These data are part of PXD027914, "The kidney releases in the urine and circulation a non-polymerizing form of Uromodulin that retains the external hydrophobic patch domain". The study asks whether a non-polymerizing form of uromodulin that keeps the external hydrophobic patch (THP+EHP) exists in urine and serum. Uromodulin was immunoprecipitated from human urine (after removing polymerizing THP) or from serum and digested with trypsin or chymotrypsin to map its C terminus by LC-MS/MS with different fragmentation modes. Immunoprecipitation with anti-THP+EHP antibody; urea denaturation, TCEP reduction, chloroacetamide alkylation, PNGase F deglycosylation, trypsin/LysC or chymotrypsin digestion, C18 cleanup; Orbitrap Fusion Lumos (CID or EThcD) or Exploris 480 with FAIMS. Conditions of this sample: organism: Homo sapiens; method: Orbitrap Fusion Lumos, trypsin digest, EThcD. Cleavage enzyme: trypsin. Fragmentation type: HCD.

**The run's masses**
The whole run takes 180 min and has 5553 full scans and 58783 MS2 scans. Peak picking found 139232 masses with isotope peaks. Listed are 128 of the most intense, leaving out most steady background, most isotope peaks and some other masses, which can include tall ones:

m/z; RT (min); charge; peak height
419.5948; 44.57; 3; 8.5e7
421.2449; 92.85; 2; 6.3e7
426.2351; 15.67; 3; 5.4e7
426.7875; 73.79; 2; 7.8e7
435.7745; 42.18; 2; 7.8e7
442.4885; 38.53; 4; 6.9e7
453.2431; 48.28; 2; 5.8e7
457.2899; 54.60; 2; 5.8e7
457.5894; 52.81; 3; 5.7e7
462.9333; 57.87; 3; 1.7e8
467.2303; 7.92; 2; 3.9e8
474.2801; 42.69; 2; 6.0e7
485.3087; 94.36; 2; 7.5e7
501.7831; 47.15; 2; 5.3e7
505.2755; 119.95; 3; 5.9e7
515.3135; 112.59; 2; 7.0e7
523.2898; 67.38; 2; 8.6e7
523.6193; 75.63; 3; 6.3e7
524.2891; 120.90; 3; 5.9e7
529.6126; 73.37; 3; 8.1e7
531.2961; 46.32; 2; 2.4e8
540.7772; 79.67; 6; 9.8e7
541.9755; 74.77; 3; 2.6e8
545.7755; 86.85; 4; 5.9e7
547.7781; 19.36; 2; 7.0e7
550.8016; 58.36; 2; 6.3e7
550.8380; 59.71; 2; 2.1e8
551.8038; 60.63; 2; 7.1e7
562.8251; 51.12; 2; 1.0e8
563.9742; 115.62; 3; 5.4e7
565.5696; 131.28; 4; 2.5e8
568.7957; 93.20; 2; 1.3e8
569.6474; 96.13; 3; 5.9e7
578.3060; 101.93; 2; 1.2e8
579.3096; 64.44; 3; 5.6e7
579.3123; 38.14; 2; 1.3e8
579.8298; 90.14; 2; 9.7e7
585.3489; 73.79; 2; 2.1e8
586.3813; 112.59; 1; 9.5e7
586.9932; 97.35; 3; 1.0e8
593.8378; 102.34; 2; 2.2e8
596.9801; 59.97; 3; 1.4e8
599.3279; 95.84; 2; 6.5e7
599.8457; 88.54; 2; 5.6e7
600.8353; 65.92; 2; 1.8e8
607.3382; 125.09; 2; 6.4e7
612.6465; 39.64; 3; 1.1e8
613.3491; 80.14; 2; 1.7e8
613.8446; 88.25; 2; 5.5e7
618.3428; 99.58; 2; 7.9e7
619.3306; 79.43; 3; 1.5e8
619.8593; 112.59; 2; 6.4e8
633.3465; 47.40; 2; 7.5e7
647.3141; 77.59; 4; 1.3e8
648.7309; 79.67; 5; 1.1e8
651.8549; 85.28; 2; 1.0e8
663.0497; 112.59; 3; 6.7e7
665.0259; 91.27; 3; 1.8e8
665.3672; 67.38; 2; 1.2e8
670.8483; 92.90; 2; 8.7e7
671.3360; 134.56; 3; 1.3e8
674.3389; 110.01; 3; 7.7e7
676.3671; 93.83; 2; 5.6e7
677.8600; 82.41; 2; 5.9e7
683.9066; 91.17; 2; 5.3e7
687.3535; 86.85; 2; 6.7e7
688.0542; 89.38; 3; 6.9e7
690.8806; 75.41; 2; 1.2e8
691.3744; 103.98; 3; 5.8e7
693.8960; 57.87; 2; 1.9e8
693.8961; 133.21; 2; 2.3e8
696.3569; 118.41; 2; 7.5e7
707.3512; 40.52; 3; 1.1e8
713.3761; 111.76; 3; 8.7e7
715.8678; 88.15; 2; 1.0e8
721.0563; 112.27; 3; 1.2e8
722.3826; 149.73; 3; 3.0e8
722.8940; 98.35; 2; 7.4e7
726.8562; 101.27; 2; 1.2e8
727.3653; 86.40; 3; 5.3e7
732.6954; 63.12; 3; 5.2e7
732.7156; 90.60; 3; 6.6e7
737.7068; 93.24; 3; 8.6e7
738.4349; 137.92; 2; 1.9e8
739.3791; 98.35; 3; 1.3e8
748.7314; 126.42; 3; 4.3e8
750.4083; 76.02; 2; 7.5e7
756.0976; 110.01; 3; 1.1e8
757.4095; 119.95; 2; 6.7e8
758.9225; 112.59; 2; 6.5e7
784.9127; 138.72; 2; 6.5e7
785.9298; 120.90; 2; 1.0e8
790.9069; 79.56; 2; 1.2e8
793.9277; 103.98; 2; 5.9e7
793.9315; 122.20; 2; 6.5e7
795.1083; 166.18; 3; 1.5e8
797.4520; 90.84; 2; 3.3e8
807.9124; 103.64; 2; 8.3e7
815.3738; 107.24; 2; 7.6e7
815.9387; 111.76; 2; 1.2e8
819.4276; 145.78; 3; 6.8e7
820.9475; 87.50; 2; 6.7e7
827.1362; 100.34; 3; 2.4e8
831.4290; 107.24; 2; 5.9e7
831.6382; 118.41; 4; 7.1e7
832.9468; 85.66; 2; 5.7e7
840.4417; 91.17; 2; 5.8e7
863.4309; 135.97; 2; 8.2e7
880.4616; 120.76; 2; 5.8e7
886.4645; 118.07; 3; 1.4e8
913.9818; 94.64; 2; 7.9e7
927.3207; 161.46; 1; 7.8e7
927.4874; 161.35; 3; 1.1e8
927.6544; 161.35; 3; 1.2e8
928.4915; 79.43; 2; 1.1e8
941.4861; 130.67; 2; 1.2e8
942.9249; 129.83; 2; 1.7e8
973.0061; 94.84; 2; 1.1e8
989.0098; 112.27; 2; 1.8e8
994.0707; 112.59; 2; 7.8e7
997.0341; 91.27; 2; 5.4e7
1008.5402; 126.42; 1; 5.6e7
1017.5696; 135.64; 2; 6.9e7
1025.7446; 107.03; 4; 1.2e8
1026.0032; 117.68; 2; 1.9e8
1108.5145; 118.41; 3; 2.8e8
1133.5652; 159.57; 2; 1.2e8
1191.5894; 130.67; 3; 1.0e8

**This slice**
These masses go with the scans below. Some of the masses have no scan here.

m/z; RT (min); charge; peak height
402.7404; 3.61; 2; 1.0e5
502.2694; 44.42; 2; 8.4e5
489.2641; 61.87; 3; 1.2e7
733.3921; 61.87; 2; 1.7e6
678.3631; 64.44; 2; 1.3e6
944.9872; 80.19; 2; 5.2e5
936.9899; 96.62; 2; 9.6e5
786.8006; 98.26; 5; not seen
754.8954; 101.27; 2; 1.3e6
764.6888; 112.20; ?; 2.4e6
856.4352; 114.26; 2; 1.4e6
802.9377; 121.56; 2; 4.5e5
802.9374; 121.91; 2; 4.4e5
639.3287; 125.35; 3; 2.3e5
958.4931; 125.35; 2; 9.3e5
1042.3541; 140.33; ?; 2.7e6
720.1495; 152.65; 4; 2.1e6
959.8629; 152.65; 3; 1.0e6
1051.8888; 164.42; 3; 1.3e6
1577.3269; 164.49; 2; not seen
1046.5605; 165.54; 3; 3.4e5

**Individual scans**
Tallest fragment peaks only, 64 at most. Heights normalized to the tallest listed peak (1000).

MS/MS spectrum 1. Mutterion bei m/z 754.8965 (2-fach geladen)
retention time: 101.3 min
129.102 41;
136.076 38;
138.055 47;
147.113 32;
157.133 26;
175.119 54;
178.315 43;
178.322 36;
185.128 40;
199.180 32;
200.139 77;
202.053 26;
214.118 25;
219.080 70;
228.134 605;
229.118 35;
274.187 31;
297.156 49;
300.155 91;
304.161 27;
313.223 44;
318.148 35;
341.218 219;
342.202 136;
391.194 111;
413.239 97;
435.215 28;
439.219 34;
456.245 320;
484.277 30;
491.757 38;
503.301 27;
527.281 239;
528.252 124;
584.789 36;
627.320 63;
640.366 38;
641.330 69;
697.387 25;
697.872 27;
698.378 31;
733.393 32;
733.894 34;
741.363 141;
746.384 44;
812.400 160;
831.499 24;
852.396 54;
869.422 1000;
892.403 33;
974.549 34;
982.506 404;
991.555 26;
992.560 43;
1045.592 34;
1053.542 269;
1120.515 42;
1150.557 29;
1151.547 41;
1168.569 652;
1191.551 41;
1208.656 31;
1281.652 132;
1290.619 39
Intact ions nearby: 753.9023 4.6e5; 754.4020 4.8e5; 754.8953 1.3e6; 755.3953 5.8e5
Possible identities:
1. [+43.0058]-ALIDALGANVHSER [85%]
Interpreted peaks:
175.119 y1
304.161 y2
391.194 y3
528.252 y4
627.320 y5
741.363 y6
812.400 y7
869.422 y8
435.215 y8^2
982.506 y9
491.757 y9^2
1053.542 y10
1168.569 y11
584.789 y11^2
1281.652 y12
641.330 y12^2
697.872 y13^2
228.134 b2
341.218 b3
456.245 b4
527.281 b5
640.366 b6
697.387 b7
852.396 y8-NH3
1150.557 y11-H2O
1151.547 y11-NH3
200.139 a2
313.223 a3
746.384 precursor-NH3^2
157.133 internal-AL-CO
185.128 internal-AL
214.118 internal-NV
229.118 internal-ID
300.155 internal-IDA
342.202 internal-LID
413.239 internal-LIDA
698.378 y13^2 isotope

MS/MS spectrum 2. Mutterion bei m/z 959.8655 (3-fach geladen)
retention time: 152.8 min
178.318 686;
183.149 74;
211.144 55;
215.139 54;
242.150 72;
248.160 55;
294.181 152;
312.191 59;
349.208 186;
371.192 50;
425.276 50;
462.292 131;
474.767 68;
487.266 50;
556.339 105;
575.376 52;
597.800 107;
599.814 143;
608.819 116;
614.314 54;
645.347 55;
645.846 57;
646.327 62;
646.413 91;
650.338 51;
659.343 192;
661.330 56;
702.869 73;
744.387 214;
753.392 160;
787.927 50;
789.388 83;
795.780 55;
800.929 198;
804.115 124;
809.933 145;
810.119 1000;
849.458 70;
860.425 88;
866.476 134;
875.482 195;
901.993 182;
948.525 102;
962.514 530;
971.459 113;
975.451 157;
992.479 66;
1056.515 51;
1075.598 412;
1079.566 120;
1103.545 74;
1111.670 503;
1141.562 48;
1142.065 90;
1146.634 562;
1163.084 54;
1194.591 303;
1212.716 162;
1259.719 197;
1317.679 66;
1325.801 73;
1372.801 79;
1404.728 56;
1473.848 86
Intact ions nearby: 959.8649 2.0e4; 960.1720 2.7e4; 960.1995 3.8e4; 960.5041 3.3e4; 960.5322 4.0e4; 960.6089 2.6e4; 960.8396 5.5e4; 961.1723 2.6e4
Possible identities:
1. KVHNELQVMDPITLLAISNDALLTTK [99%]
Interpreted peaks:
248.160 y2
349.208 y3
462.292 y4
575.376 y5
646.413 y6
875.482 y8
962.514 y9
1075.598 y10
1146.634 y11
1259.719 y12
1372.801 y13
1473.848 y14
849.458 b7
948.525 b8
474.767 b8^2
1079.566 b9
1194.591 b10
597.800 b10^2
646.327 b11^2
1404.728 b12
702.869 b12^2
753.392 b13^2
809.933 b14^2
866.476 b15^2
901.993 b16^2
211.144 b2-NH3
744.387 b13-H2O^2
800.929 b14-H2O^2
215.139 internal-IT
242.150 internal-LQ
294.181 internal-PIT-H2O
312.191 internal-PIT
371.192 internal-ELQ
425.276 internal-PITL

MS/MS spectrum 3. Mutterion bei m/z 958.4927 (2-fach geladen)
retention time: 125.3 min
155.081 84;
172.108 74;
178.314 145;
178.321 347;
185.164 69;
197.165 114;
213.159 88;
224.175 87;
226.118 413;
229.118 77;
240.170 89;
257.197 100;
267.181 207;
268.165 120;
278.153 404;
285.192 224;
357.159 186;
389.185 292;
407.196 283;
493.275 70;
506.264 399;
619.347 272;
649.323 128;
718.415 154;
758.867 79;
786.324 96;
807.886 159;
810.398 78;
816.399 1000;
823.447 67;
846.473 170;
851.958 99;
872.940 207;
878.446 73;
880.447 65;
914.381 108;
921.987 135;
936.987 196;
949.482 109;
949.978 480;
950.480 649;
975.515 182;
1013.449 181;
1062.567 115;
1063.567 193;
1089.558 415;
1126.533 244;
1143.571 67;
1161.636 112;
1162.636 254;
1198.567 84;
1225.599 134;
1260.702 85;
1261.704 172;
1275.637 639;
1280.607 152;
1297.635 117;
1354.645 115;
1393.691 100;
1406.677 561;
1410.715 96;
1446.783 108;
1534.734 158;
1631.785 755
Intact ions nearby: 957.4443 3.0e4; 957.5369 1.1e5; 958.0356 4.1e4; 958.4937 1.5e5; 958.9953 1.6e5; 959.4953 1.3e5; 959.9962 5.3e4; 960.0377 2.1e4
Possible identities:
1. [+43.0058]-KLPQMWNEQVIVEMK [90%]
Interpreted peaks:
278.153 y2
407.196 y3
506.264 y4
619.347 y5
718.415 y6
846.473 y7
975.515 y8
1089.558 y9
1275.637 y10
1406.677 y11
1534.734 y12
1631.785 y13
816.399 y13^2
872.940 y14^2
172.108 b1
285.192 b2
1198.567 b9
1297.635 b10
649.323 b10^2
1410.715 b11
389.185 y3-H2O
758.867 y12-H2O^2
807.886 y13-NH3^2
267.181 b2-H2O
268.165 b2-NH3
493.275 b4-NH3
810.398 b6-NH3
1280.607 b10-NH3
1393.691 b11-NH3
257.197 a2
949.482 precursor-H2O^2
949.978 precursor-NH3^2
185.164 internal-VI-CO
213.159 internal-VI
226.118 internal-PQ
229.118 internal-VE
357.159 internal-PQM
786.324 internal-PQMWNE
950.480 precursor-NH3^2 isotope

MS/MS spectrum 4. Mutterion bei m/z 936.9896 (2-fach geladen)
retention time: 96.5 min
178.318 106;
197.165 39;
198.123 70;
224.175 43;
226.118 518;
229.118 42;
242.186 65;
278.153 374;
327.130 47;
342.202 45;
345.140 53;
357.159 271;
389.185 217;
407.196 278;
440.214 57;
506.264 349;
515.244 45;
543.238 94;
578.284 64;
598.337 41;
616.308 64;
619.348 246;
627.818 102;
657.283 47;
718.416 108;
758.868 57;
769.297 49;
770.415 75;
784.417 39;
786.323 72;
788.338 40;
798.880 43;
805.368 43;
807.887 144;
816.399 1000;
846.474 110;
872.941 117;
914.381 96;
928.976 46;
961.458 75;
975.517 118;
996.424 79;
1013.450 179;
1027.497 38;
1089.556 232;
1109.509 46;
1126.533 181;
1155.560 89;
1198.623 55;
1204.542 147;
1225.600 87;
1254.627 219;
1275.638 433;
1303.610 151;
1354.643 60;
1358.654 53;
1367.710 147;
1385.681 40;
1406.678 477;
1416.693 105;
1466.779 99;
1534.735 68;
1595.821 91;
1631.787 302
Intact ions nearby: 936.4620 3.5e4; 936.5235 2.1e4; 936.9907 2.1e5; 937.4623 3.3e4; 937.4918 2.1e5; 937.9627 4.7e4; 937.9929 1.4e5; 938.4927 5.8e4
Against scan 3, the neutral mass is about 43.01 Da lighter. Recurring here: that scan's y8, y9, y10, y11, y12, y13, y13^2 and y14^2. Shifted by that mass, divided by the ion's charge: scan 3's b2 to 242.186, b9 to 1155.560, b10 to 1254.627, b10^2 to 627.818, b11 to 1367.710.
Possible identities:
1. KLPQMWNEQVIVEMK [99%]
Interpreted peaks:
278.153 y2
407.196 y3
506.264 y4
619.348 y5
718.416 y6
846.474 y7
975.517 y8
1089.556 y9
1275.638 y10
1406.678 y11
1534.735 y12
1631.787 y13
816.399 y13^2
872.941 y14^2
242.186 b2
598.337 b5
784.417 b6
1027.497 b8
1155.560 b9
578.284 b9^2
1254.627 b10
627.818 b10^2
1367.710 b11
1466.779 b12
1595.821 b13
389.185 y3-H2O
758.868 y12-H2O^2
807.887 y13-NH3^2
224.175 b2-H2O
198.123 internal-PQ-CO
226.118 internal-PQ
229.118 internal-VE
342.202 internal-IVE
357.159 internal-PQM
543.238 internal-PQMW
657.283 internal-PQMWN
786.323 internal-PQMWNE

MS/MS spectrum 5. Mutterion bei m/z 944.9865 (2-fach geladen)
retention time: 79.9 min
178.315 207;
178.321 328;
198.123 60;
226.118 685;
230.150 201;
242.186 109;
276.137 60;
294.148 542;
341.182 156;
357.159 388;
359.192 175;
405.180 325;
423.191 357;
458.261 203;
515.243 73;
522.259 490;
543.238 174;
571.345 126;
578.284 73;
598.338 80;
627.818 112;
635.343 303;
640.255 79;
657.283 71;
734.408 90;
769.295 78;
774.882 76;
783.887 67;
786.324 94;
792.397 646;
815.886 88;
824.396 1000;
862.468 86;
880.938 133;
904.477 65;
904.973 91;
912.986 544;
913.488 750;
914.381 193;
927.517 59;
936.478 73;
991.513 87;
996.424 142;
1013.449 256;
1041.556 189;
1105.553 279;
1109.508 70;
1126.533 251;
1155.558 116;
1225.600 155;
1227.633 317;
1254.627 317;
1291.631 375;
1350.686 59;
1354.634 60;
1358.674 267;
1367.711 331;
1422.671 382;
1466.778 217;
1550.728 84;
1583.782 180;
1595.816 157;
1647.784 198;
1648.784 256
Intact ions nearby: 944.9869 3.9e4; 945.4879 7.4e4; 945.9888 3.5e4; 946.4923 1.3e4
Against scan 4, this peptide measures about 15.99 Da heavier. Shared peaks include scan 4's b5, b9, b9^2, b10, b10^2, b11, b12 and b13. Moved by the same mass: scan 4's y2 to 294.148, y3 to 423.191, y4 to 522.259, y5 to 635.343, y6 to 734.408.
Possible identities:
1. KLPQMWNEQVIVEM[+15.9949]K [99%]
Interpreted peaks:
294.148 y2
423.191 y3
522.259 y4
635.343 y5
734.408 y6
862.468 y7
991.513 y8
1105.553 y9
1291.631 y10
1422.671 y11
1550.728 y12
1647.784 y13
824.396 y13^2
880.938 y14^2
242.186 b2
598.338 b5
1155.558 b9
578.284 b9^2
1254.627 b10
627.818 b10^2
1367.711 b11
1466.778 b12
1595.816 b13
230.150 y2-CH4SO
276.137 y2-H2O
359.192 y3-CH4SO
405.180 y3-H2O
458.261 y4-CH4SO
571.345 y5-CH4SO
927.517 y8-CH4SO
1041.556 y9-CH4SO
1227.633 y10-CH4SO
1358.674 y11-CH4SO
1583.782 y13-CH4SO
792.397 y13-CH4SO^2
815.886 y13-NH3^2
1350.686 b11-NH3
912.986 precursor-CH4SO^2
936.478 precursor-NH3^2
198.123 internal-PQ-CO
226.118 internal-PQ
357.159 internal-PQM
543.238 internal-PQMW
657.283 internal-PQMWN
786.324 internal-PQMWNE
913.488 precursor-CH4SO^2 isotope
1648.784 y13 isotope

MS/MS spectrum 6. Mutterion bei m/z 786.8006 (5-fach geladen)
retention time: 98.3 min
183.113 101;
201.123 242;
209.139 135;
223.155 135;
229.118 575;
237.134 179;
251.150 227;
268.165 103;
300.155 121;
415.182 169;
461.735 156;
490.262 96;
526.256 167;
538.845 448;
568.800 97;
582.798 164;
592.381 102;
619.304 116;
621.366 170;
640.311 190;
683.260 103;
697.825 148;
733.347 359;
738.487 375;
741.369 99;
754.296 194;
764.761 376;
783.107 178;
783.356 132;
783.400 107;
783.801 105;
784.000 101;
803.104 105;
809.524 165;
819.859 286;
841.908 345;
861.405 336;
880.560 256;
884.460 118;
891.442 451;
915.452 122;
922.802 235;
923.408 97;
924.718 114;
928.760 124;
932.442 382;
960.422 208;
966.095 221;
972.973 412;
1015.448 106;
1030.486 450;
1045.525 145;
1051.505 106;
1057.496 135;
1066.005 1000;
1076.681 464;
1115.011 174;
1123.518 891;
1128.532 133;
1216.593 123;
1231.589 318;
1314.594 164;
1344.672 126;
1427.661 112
Possible identities:
1. HVIKAEEDELDDEDPFADLRDTSAAAPVAAPKPVAVK [90%]
Interpreted peaks:
738.487 y7
809.524 y8
880.560 y9
1076.681 y11
538.845 y11^2
621.366 y19^3
764.761 y23^3
803.104 y24^3
884.460 y26^3
922.802 y27^3
237.134 b2
461.735 b8^2
1051.505 b9
526.256 b9^2
582.798 b10^2
640.311 b11^2
697.825 b12^2
819.859 b14^2
1427.661 b26^2
209.139 a2
783.400 precursor-NH3^5
268.165 internal-APV
592.381 internal-PKPVAV
Probable co-eluting peptide: IDADYVNSHLGELAQNEDLSR/3 at m/z 787.04, with b2 229.118, b3 300.155, b4 415.182, y4 490.262, y5 619.304, y6 733.347, y7 861.405, y8 932.442, b9 1015.448, y9 1045.525, b10 1128.532, y11 1231.589, b12 1314.594, y12 1344.672

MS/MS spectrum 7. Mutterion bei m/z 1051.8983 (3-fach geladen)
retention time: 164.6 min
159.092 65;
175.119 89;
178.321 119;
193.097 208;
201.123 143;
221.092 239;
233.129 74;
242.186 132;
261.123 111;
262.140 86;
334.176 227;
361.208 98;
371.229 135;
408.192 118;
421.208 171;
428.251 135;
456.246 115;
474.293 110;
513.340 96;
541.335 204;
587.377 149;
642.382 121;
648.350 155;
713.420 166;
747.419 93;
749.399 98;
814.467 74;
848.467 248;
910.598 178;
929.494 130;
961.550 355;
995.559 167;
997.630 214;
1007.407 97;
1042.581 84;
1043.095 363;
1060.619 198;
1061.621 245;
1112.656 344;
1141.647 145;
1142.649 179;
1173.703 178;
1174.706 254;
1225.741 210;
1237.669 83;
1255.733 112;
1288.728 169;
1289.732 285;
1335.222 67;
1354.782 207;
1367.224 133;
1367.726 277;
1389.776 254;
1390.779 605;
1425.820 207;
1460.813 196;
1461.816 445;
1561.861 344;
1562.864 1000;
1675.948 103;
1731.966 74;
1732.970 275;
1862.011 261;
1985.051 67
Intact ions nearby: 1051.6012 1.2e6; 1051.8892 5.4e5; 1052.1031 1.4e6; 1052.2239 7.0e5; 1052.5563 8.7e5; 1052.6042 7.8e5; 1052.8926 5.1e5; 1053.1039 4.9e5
Possible identities:
1. GYLSPYFVNKPDTM[+15.9949]VAELDSPLILLVDK [90%]
Interpreted peaks:
262.140 y2
361.208 y3
474.293 y4
587.377 y5
910.598 y8
997.630 y9
1112.656 y10
1225.741 y11
1354.782 y12
1425.820 y13
713.420 y13^2
1985.051 y18
1367.224 y24^2
221.092 b2
334.176 b3
421.208 b4
1335.222 y24-CH4SO^2
193.097 a2
408.192 internal-PYF
749.399 internal-PYFVNK
1367.726 y24^2 isotope

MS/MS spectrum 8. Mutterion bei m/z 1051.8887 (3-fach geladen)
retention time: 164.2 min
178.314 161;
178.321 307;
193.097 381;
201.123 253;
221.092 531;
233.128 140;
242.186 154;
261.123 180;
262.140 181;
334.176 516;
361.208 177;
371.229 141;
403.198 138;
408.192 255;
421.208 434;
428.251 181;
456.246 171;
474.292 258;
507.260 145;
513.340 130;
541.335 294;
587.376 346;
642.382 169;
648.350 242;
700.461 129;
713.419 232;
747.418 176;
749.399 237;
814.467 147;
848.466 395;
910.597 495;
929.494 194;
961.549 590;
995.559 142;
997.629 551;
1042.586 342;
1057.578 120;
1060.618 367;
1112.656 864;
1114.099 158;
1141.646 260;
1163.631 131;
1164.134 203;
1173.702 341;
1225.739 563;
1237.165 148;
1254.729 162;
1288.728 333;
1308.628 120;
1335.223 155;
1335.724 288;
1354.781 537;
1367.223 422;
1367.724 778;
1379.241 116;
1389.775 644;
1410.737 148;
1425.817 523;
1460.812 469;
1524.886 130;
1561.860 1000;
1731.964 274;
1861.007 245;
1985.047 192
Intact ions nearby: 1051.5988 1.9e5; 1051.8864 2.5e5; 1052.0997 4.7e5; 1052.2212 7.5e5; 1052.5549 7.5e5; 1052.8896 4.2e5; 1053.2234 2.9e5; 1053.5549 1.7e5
Same precursor as scan 7 and at about the same time. Shared peaks include that scan's y9, y10, y11, y12, y13, y13^2, y18 and y24^2.
Possible identities:
1. GYLSPYFVNKPDTM[+15.9949]VAELDSPLILLVDK [99%]
Interpreted peaks:
262.140 y2
361.208 y3
474.292 y4
587.376 y5
700.461 y6
910.597 y8
997.629 y9
1112.656 y10
1225.739 y11
1354.781 y12
1425.817 y13
713.419 y13^2
1524.886 y14
1985.047 y18
1114.099 y20^2
1163.631 y21^2
1237.165 y22^2
1367.223 y24^2
1410.737 y25^2
221.092 b2
334.176 b3
421.208 b4
1335.223 y24-CH4SO^2
403.198 b4-H2O
193.097 a2
201.123 internal-LS
233.128 internal-PY-CO
261.123 internal-PY
408.192 internal-PYF
507.260 internal-PYFV
749.399 internal-PYFVNK
1164.134 y21^2 isotope
1335.724 y24-CH4SO^2 isotope
1367.724 y24^2 isotope
Probable co-eluting peptide: LKEGITATDLVLTVTQMLR/2 at m/z 1051.60, with b2 242.186, b3 371.229, b4 428.251, b5 541.335, b6 642.382, y5 648.350, y6 747.418, b8 814.467, y7 848.466, b9 929.494, y8 961.549, y9 1060.618, b11 1141.646, y10 1173.702, b12 1254.729, y11 1288.728, y12 1389.775, y13 1460.812, y14 1561.860, y16 1731.964, y17 1861.007

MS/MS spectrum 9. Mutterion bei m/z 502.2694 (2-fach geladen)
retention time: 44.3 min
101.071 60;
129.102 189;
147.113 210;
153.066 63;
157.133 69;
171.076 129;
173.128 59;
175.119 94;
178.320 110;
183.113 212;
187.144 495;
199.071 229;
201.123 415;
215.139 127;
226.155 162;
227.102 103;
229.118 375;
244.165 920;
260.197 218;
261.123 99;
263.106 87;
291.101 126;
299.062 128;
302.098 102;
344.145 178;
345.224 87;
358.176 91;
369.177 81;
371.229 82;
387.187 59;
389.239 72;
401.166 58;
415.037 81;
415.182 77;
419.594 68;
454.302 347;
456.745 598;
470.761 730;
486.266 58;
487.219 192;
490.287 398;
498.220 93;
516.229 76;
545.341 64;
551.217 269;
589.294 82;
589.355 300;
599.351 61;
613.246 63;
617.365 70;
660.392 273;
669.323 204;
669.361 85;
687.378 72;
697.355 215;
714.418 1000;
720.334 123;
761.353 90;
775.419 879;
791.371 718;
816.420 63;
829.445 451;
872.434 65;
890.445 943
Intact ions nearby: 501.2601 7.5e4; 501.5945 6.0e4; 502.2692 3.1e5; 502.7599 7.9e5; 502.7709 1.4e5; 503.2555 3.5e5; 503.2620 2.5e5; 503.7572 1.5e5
Possible identities:
1. LDDAVTELK [99%]
Interpreted peaks:
147.113 y1
260.197 y2
389.239 y3
490.287 y4
589.355 y5
660.392 y6
775.419 y7
890.445 y8
229.118 b2
344.145 b3
415.182 b4
129.102 y1-H2O
371.229 y3-H2O
872.434 y8-H2O
201.123 a2
387.187 a4
302.098 internal-DDA
401.166 internal-DDAV
Probable co-eluting peptide: TIAMEDGLR/2 at m/z 503.26, with y1 175.119, b2 215.139, y3 345.224, y5 589.294, y6 720.334, y7 791.371

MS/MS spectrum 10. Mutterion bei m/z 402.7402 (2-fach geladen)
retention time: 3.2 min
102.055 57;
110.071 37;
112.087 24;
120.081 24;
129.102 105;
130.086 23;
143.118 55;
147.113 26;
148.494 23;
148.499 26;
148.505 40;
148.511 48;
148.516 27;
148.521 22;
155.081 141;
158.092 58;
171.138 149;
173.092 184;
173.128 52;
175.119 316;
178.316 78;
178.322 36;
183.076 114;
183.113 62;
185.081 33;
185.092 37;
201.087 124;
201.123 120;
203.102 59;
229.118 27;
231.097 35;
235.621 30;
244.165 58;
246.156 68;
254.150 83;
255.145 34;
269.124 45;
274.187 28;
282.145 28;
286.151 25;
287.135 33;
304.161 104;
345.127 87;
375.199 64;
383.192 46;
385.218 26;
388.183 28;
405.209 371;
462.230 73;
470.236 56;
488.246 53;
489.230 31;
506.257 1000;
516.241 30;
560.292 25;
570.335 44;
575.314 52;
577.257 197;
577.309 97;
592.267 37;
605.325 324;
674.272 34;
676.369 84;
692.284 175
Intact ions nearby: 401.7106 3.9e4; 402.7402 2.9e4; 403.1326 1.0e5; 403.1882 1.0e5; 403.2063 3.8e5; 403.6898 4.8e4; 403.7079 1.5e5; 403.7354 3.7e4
Possible identities:
1. KVYAAPR [55%]
Interpreted peaks:
175.119 y1
577.309 y5
676.369 y6
158.092 y1-NH3
255.145 y2-NH3
560.292 y5-NH3
112.087 imm. R-NH3

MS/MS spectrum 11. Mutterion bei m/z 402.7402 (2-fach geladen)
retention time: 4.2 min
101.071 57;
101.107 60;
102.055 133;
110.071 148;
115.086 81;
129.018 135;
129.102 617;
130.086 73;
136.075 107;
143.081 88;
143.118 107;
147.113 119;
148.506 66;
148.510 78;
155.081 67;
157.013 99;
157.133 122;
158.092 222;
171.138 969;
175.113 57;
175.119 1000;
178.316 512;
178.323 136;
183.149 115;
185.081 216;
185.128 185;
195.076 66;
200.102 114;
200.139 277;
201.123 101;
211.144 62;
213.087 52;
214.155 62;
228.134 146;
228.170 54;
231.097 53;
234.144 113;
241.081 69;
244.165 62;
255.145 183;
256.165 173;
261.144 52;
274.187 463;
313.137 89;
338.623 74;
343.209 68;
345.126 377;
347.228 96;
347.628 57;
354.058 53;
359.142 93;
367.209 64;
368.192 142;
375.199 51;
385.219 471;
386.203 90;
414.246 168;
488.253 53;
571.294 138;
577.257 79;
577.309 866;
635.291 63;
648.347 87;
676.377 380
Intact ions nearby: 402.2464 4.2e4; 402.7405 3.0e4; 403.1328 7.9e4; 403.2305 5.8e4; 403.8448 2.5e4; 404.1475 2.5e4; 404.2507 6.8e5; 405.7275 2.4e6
Possible identities:
1. KVYAAPR [90%]
Interpreted peaks:
175.119 y1
343.209 y3
414.246 y4
577.309 y5
676.377 y6
228.170 b2
158.092 y1-NH3
255.145 y2-NH3
211.144 b2-NH3
101.107 a1
136.075 imm. Y

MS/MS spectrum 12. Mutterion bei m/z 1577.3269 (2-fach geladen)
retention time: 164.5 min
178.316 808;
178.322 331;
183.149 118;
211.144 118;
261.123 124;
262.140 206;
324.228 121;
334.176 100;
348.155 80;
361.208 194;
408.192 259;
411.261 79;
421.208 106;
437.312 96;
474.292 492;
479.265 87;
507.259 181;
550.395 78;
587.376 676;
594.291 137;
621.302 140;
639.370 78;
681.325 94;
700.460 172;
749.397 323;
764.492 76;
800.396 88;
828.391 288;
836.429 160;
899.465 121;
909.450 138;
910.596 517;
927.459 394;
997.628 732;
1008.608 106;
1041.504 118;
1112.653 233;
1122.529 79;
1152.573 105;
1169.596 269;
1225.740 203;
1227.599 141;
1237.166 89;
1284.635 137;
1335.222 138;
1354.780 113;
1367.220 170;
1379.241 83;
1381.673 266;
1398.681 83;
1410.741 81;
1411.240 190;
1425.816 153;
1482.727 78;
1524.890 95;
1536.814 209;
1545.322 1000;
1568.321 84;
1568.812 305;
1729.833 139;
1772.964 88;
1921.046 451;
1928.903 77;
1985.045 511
Same neutral mass as scan 8, in a different charge state and at about the same time. Shared peaks include scan 8's y11, y12, y13, y14, y18, y22^2, y24^2 and y25^2.
Possible identities:
1. GYLSPYFVNKPDTM[+15.9949]VAELDSPLILLVDK [99%]
Interpreted peaks:
262.140 y2
361.208 y3
474.292 y4
587.376 y5
700.460 y6
910.596 y8
997.628 y9
1112.653 y10
1225.740 y11
1354.780 y12
1425.816 y13
1524.890 y14
1772.964 y16
1985.045 y18
1237.166 y22^2
1367.220 y24^2
1410.741 y25^2
334.176 b3
421.208 b4
681.325 b6
828.391 b7
927.459 b8
1041.504 b9
1169.596 b10
1381.673 b12
1482.727 b13
1928.903 b17
1122.529 b20^2
1227.599 b22^2
1921.046 y18-CH4SO
1335.222 y24-CH4SO^2
909.450 b8-H2O
1152.573 b10-NH3
800.396 a7
899.465 a8
1545.322 precursor-CH4SO^2
1568.321 precursor-H2O^2
1568.812 precursor-NH3^2
183.149 internal-PL-CO
211.144 internal-PL
261.123 internal-PY
324.228 internal-PLI
348.155 internal-SPY
408.192 internal-PYF
411.261 internal-SPLI
437.312 internal-PLIL
507.259 internal-PYFV
550.395 internal-PLILL
621.302 internal-PYFVN
749.397 internal-PYFVNK
1411.240 y25^2 isotope

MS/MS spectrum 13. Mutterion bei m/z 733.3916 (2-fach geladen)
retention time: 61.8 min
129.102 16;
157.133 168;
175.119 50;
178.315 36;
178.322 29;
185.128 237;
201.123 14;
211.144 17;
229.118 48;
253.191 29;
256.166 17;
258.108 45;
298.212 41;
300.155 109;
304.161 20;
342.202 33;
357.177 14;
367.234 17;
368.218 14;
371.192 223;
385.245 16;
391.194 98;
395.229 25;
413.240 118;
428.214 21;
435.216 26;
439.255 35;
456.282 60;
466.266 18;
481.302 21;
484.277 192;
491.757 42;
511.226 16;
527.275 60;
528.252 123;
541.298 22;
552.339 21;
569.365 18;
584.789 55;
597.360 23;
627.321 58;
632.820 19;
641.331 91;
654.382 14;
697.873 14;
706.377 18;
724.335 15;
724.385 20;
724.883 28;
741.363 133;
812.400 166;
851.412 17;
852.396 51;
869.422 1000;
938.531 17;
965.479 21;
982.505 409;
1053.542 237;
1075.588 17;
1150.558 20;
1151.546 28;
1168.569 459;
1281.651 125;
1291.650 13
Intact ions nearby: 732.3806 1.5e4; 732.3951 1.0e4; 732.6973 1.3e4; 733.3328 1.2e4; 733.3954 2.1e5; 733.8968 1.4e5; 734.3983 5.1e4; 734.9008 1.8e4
Compared with scan 1, the neutral mass is about 43.01 Da lighter. Recurring here: that scan's y9, y9^2, y10, y11, y11^2, y12, y12^2 and y13^2. Shifted by that mass: that scan's b2 to 185.128, b3 to 298.212, b4 to 413.240, b5 to 484.277, b6 to 597.360.
Possible identities:
1. ALIDALGANVHSER [99%]
Interpreted peaks:
175.119 y1
304.161 y2
391.194 y3
528.252 y4
627.321 y5
741.363 y6
812.400 y7
869.422 y8
435.216 y8^2
982.505 y9
491.757 y9^2
1053.542 y10
527.275 y10^2
1168.569 y11
584.789 y11^2
1281.651 y12
641.331 y12^2
697.873 y13^2
185.128 b2
298.212 b3
413.240 b4
484.277 b5
597.360 b6
654.382 b7
938.531 b10
1075.588 b11
511.226 y4-NH3
724.335 y6-NH3
851.412 y8-H2O
852.396 y8-NH3
965.479 y9-NH3
1150.558 y11-H2O
1151.546 y11-NH3
632.820 y12-NH3^2
395.229 b4-H2O
466.266 b5-H2O
157.133 a2
385.245 a4
456.282 a5
569.365 a6
724.385 precursor-H2O^2
724.883 precursor-NH3^2
201.123 internal-ID-CO
229.118 internal-ID
300.155 internal-IDA
342.202 internal-LID
357.177 internal-DALG

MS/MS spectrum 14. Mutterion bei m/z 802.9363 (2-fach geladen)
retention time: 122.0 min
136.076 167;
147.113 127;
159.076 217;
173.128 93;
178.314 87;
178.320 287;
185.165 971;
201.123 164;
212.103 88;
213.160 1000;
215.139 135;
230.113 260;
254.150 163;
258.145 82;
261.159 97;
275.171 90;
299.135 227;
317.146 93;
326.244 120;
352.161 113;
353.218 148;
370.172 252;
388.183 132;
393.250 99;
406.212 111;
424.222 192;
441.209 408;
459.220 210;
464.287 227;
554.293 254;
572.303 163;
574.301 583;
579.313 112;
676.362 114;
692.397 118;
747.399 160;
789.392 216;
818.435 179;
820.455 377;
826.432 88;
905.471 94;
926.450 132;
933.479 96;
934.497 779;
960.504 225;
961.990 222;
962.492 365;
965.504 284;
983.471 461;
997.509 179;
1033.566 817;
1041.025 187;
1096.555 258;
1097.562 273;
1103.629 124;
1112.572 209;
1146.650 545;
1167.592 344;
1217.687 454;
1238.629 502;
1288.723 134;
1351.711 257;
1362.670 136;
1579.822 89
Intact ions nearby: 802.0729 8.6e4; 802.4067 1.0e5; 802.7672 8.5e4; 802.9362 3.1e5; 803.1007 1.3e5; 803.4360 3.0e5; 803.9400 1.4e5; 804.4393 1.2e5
Possible identities:
1. TGASAALVNGAIDAFVK [50%]
2. TGASAALVNGALDAFVK [50%]
Interpreted peaks (best match):
147.113 y1
393.250 y3
464.287 y4
579.313 y5
692.397 y6
820.455 y8
934.497 y9
1033.566 y10
1146.650 y11
1217.687 y12
1288.723 y13
159.076 b2
230.113 b3
317.146 b4
388.183 b5
459.220 b6
572.303 b7
212.103 b3-H2O
299.135 b4-H2O
370.172 b5-H2O
441.209 b6-H2O
554.293 b7-H2O

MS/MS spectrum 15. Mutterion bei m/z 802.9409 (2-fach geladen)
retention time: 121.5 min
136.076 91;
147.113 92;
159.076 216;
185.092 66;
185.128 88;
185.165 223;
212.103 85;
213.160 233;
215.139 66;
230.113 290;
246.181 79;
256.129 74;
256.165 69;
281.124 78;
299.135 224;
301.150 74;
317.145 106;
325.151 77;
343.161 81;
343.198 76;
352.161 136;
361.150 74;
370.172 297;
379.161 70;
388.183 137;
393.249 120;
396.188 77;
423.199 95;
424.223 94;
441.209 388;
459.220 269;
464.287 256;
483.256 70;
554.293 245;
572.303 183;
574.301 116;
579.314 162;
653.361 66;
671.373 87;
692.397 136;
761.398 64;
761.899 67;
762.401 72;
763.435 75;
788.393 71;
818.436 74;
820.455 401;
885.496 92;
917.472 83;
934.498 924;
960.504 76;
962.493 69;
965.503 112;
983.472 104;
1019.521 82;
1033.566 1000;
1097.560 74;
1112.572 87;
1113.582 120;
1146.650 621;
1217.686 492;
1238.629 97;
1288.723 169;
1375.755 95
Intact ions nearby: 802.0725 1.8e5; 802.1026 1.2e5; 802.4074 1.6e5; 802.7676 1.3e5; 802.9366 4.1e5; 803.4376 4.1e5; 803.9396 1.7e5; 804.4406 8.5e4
Possible identities:
1. TGASAALVNGAIDAFVK [45%]
2. TGASAALVNGALDAFVK [45%]
Interpreted peaks (best match):
147.113 y1
246.181 y2
393.249 y3
464.287 y4
579.314 y5
692.397 y6
763.435 y7
820.455 y8
934.498 y9
1033.566 y10
1146.650 y11
1217.686 y12
1288.723 y13
1375.755 y14
159.076 b2
230.113 b3
317.145 b4
388.183 b5
459.220 b6
572.303 b7
671.373 b8
917.472 y9-NH3
212.103 b3-H2O
299.135 b4-H2O
370.172 b5-H2O
441.209 b6-H2O
554.293 b7-H2O
653.361 b8-H2O
185.128 internal-AL
185.165 internal-LV-CO
213.160 internal-LV
256.165 internal-AAL
301.150 internal-ASAA
343.198 internal-SAAL

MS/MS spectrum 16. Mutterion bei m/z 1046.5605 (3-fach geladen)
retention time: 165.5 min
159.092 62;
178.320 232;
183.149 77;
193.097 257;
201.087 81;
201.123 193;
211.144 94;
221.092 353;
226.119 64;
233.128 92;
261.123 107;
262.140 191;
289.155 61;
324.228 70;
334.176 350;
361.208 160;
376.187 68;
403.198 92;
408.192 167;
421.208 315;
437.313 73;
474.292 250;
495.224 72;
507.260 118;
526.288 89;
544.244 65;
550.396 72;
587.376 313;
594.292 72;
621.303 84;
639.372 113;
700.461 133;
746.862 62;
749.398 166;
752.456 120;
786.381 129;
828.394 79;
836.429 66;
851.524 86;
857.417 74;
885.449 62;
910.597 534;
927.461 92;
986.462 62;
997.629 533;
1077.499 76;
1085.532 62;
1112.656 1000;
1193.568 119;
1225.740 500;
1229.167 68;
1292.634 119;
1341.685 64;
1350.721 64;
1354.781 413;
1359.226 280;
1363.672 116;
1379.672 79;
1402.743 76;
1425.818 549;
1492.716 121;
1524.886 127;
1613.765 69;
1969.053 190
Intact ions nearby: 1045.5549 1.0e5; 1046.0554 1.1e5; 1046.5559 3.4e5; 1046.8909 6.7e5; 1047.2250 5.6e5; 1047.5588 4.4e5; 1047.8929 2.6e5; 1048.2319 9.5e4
Against scan 12, this peptide measures about 15.98 Da lighter. Recurring here: that scan's y6, y8, y9, y10, y11, y12, y13 and y14. Shifted by that mass, divided by the ion's charge: scan 12's y18 to 1969.053, y22^2 to 1229.167, y24^2 to 1359.226, y25^2 to 1402.743.
Possible identities:
1. GYLSPYFVNKPDTMVAELDSPLILLVDK [90%]
Interpreted peaks:
262.140 y2
361.208 y3
474.292 y4
587.376 y5
700.461 y6
910.597 y8
997.629 y9
1112.656 y10
1225.740 y11
1354.781 y12
1425.818 y13
1524.886 y14
1969.053 y18
1229.167 y22^2
1359.226 y24^2
1402.743 y25^2
221.092 b2
334.176 b3
421.208 b4
828.394 b7
927.461 b8
1613.765 b14
1350.721 y24-NH3^2
403.198 b4-H2O
1363.672 b12-H2O
193.097 a2
183.149 internal-PL-CO
201.087 internal-AE
201.123 internal-LS
211.144 internal-PL
233.128 internal-PY-CO
261.123 internal-PY
324.228 internal-PLI
408.192 internal-PYF
437.313 internal-PLIL
495.224 internal-SPYF
507.260 internal-PYFV
544.244 internal-PDTMV
550.396 internal-PLILL
621.303 internal-PYFVN
749.398 internal-PYFVNK

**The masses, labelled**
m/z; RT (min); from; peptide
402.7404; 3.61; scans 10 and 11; KVYAAPR
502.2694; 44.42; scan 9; LDDAVTELK
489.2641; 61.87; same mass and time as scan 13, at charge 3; ALIDALGANVHSER
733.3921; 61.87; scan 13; ALIDALGANVHSER
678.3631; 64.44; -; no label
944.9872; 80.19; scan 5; KLPQMWNEQVIVEM[+15.9949]K
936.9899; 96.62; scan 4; KLPQMWNEQVIVEMK
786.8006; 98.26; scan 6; HVIKAEEDELDDEDPFADLRDTSAAAPVAAPKPVAVK
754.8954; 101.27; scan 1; [+43.0058]-ALIDALGANVHSER
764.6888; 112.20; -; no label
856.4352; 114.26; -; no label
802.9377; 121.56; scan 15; TGASAALVNGAIDAFVK (I or L uncertain)
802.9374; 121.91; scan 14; TGASAALVNGAIDAFVK (I or L uncertain)
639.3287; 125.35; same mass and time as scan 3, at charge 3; [+43.0058]-KLPQMWNEQVIVEMK
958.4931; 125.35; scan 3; [+43.0058]-KLPQMWNEQVIVEMK
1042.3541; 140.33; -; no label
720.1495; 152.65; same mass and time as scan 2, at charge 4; KVHNELQVMDPITLLAISNDALLTTK
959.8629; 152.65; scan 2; KVHNELQVMDPITLLAISNDALLTTK
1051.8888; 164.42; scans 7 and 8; GYLSPYFVNKPDTM[+15.9949]VAELDSPLILLVDK
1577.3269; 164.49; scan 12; GYLSPYFVNKPDTM[+15.9949]VAELDSPLILLVDK
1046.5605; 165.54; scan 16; GYLSPYFVNKPDTMVAELDSPLILLVDK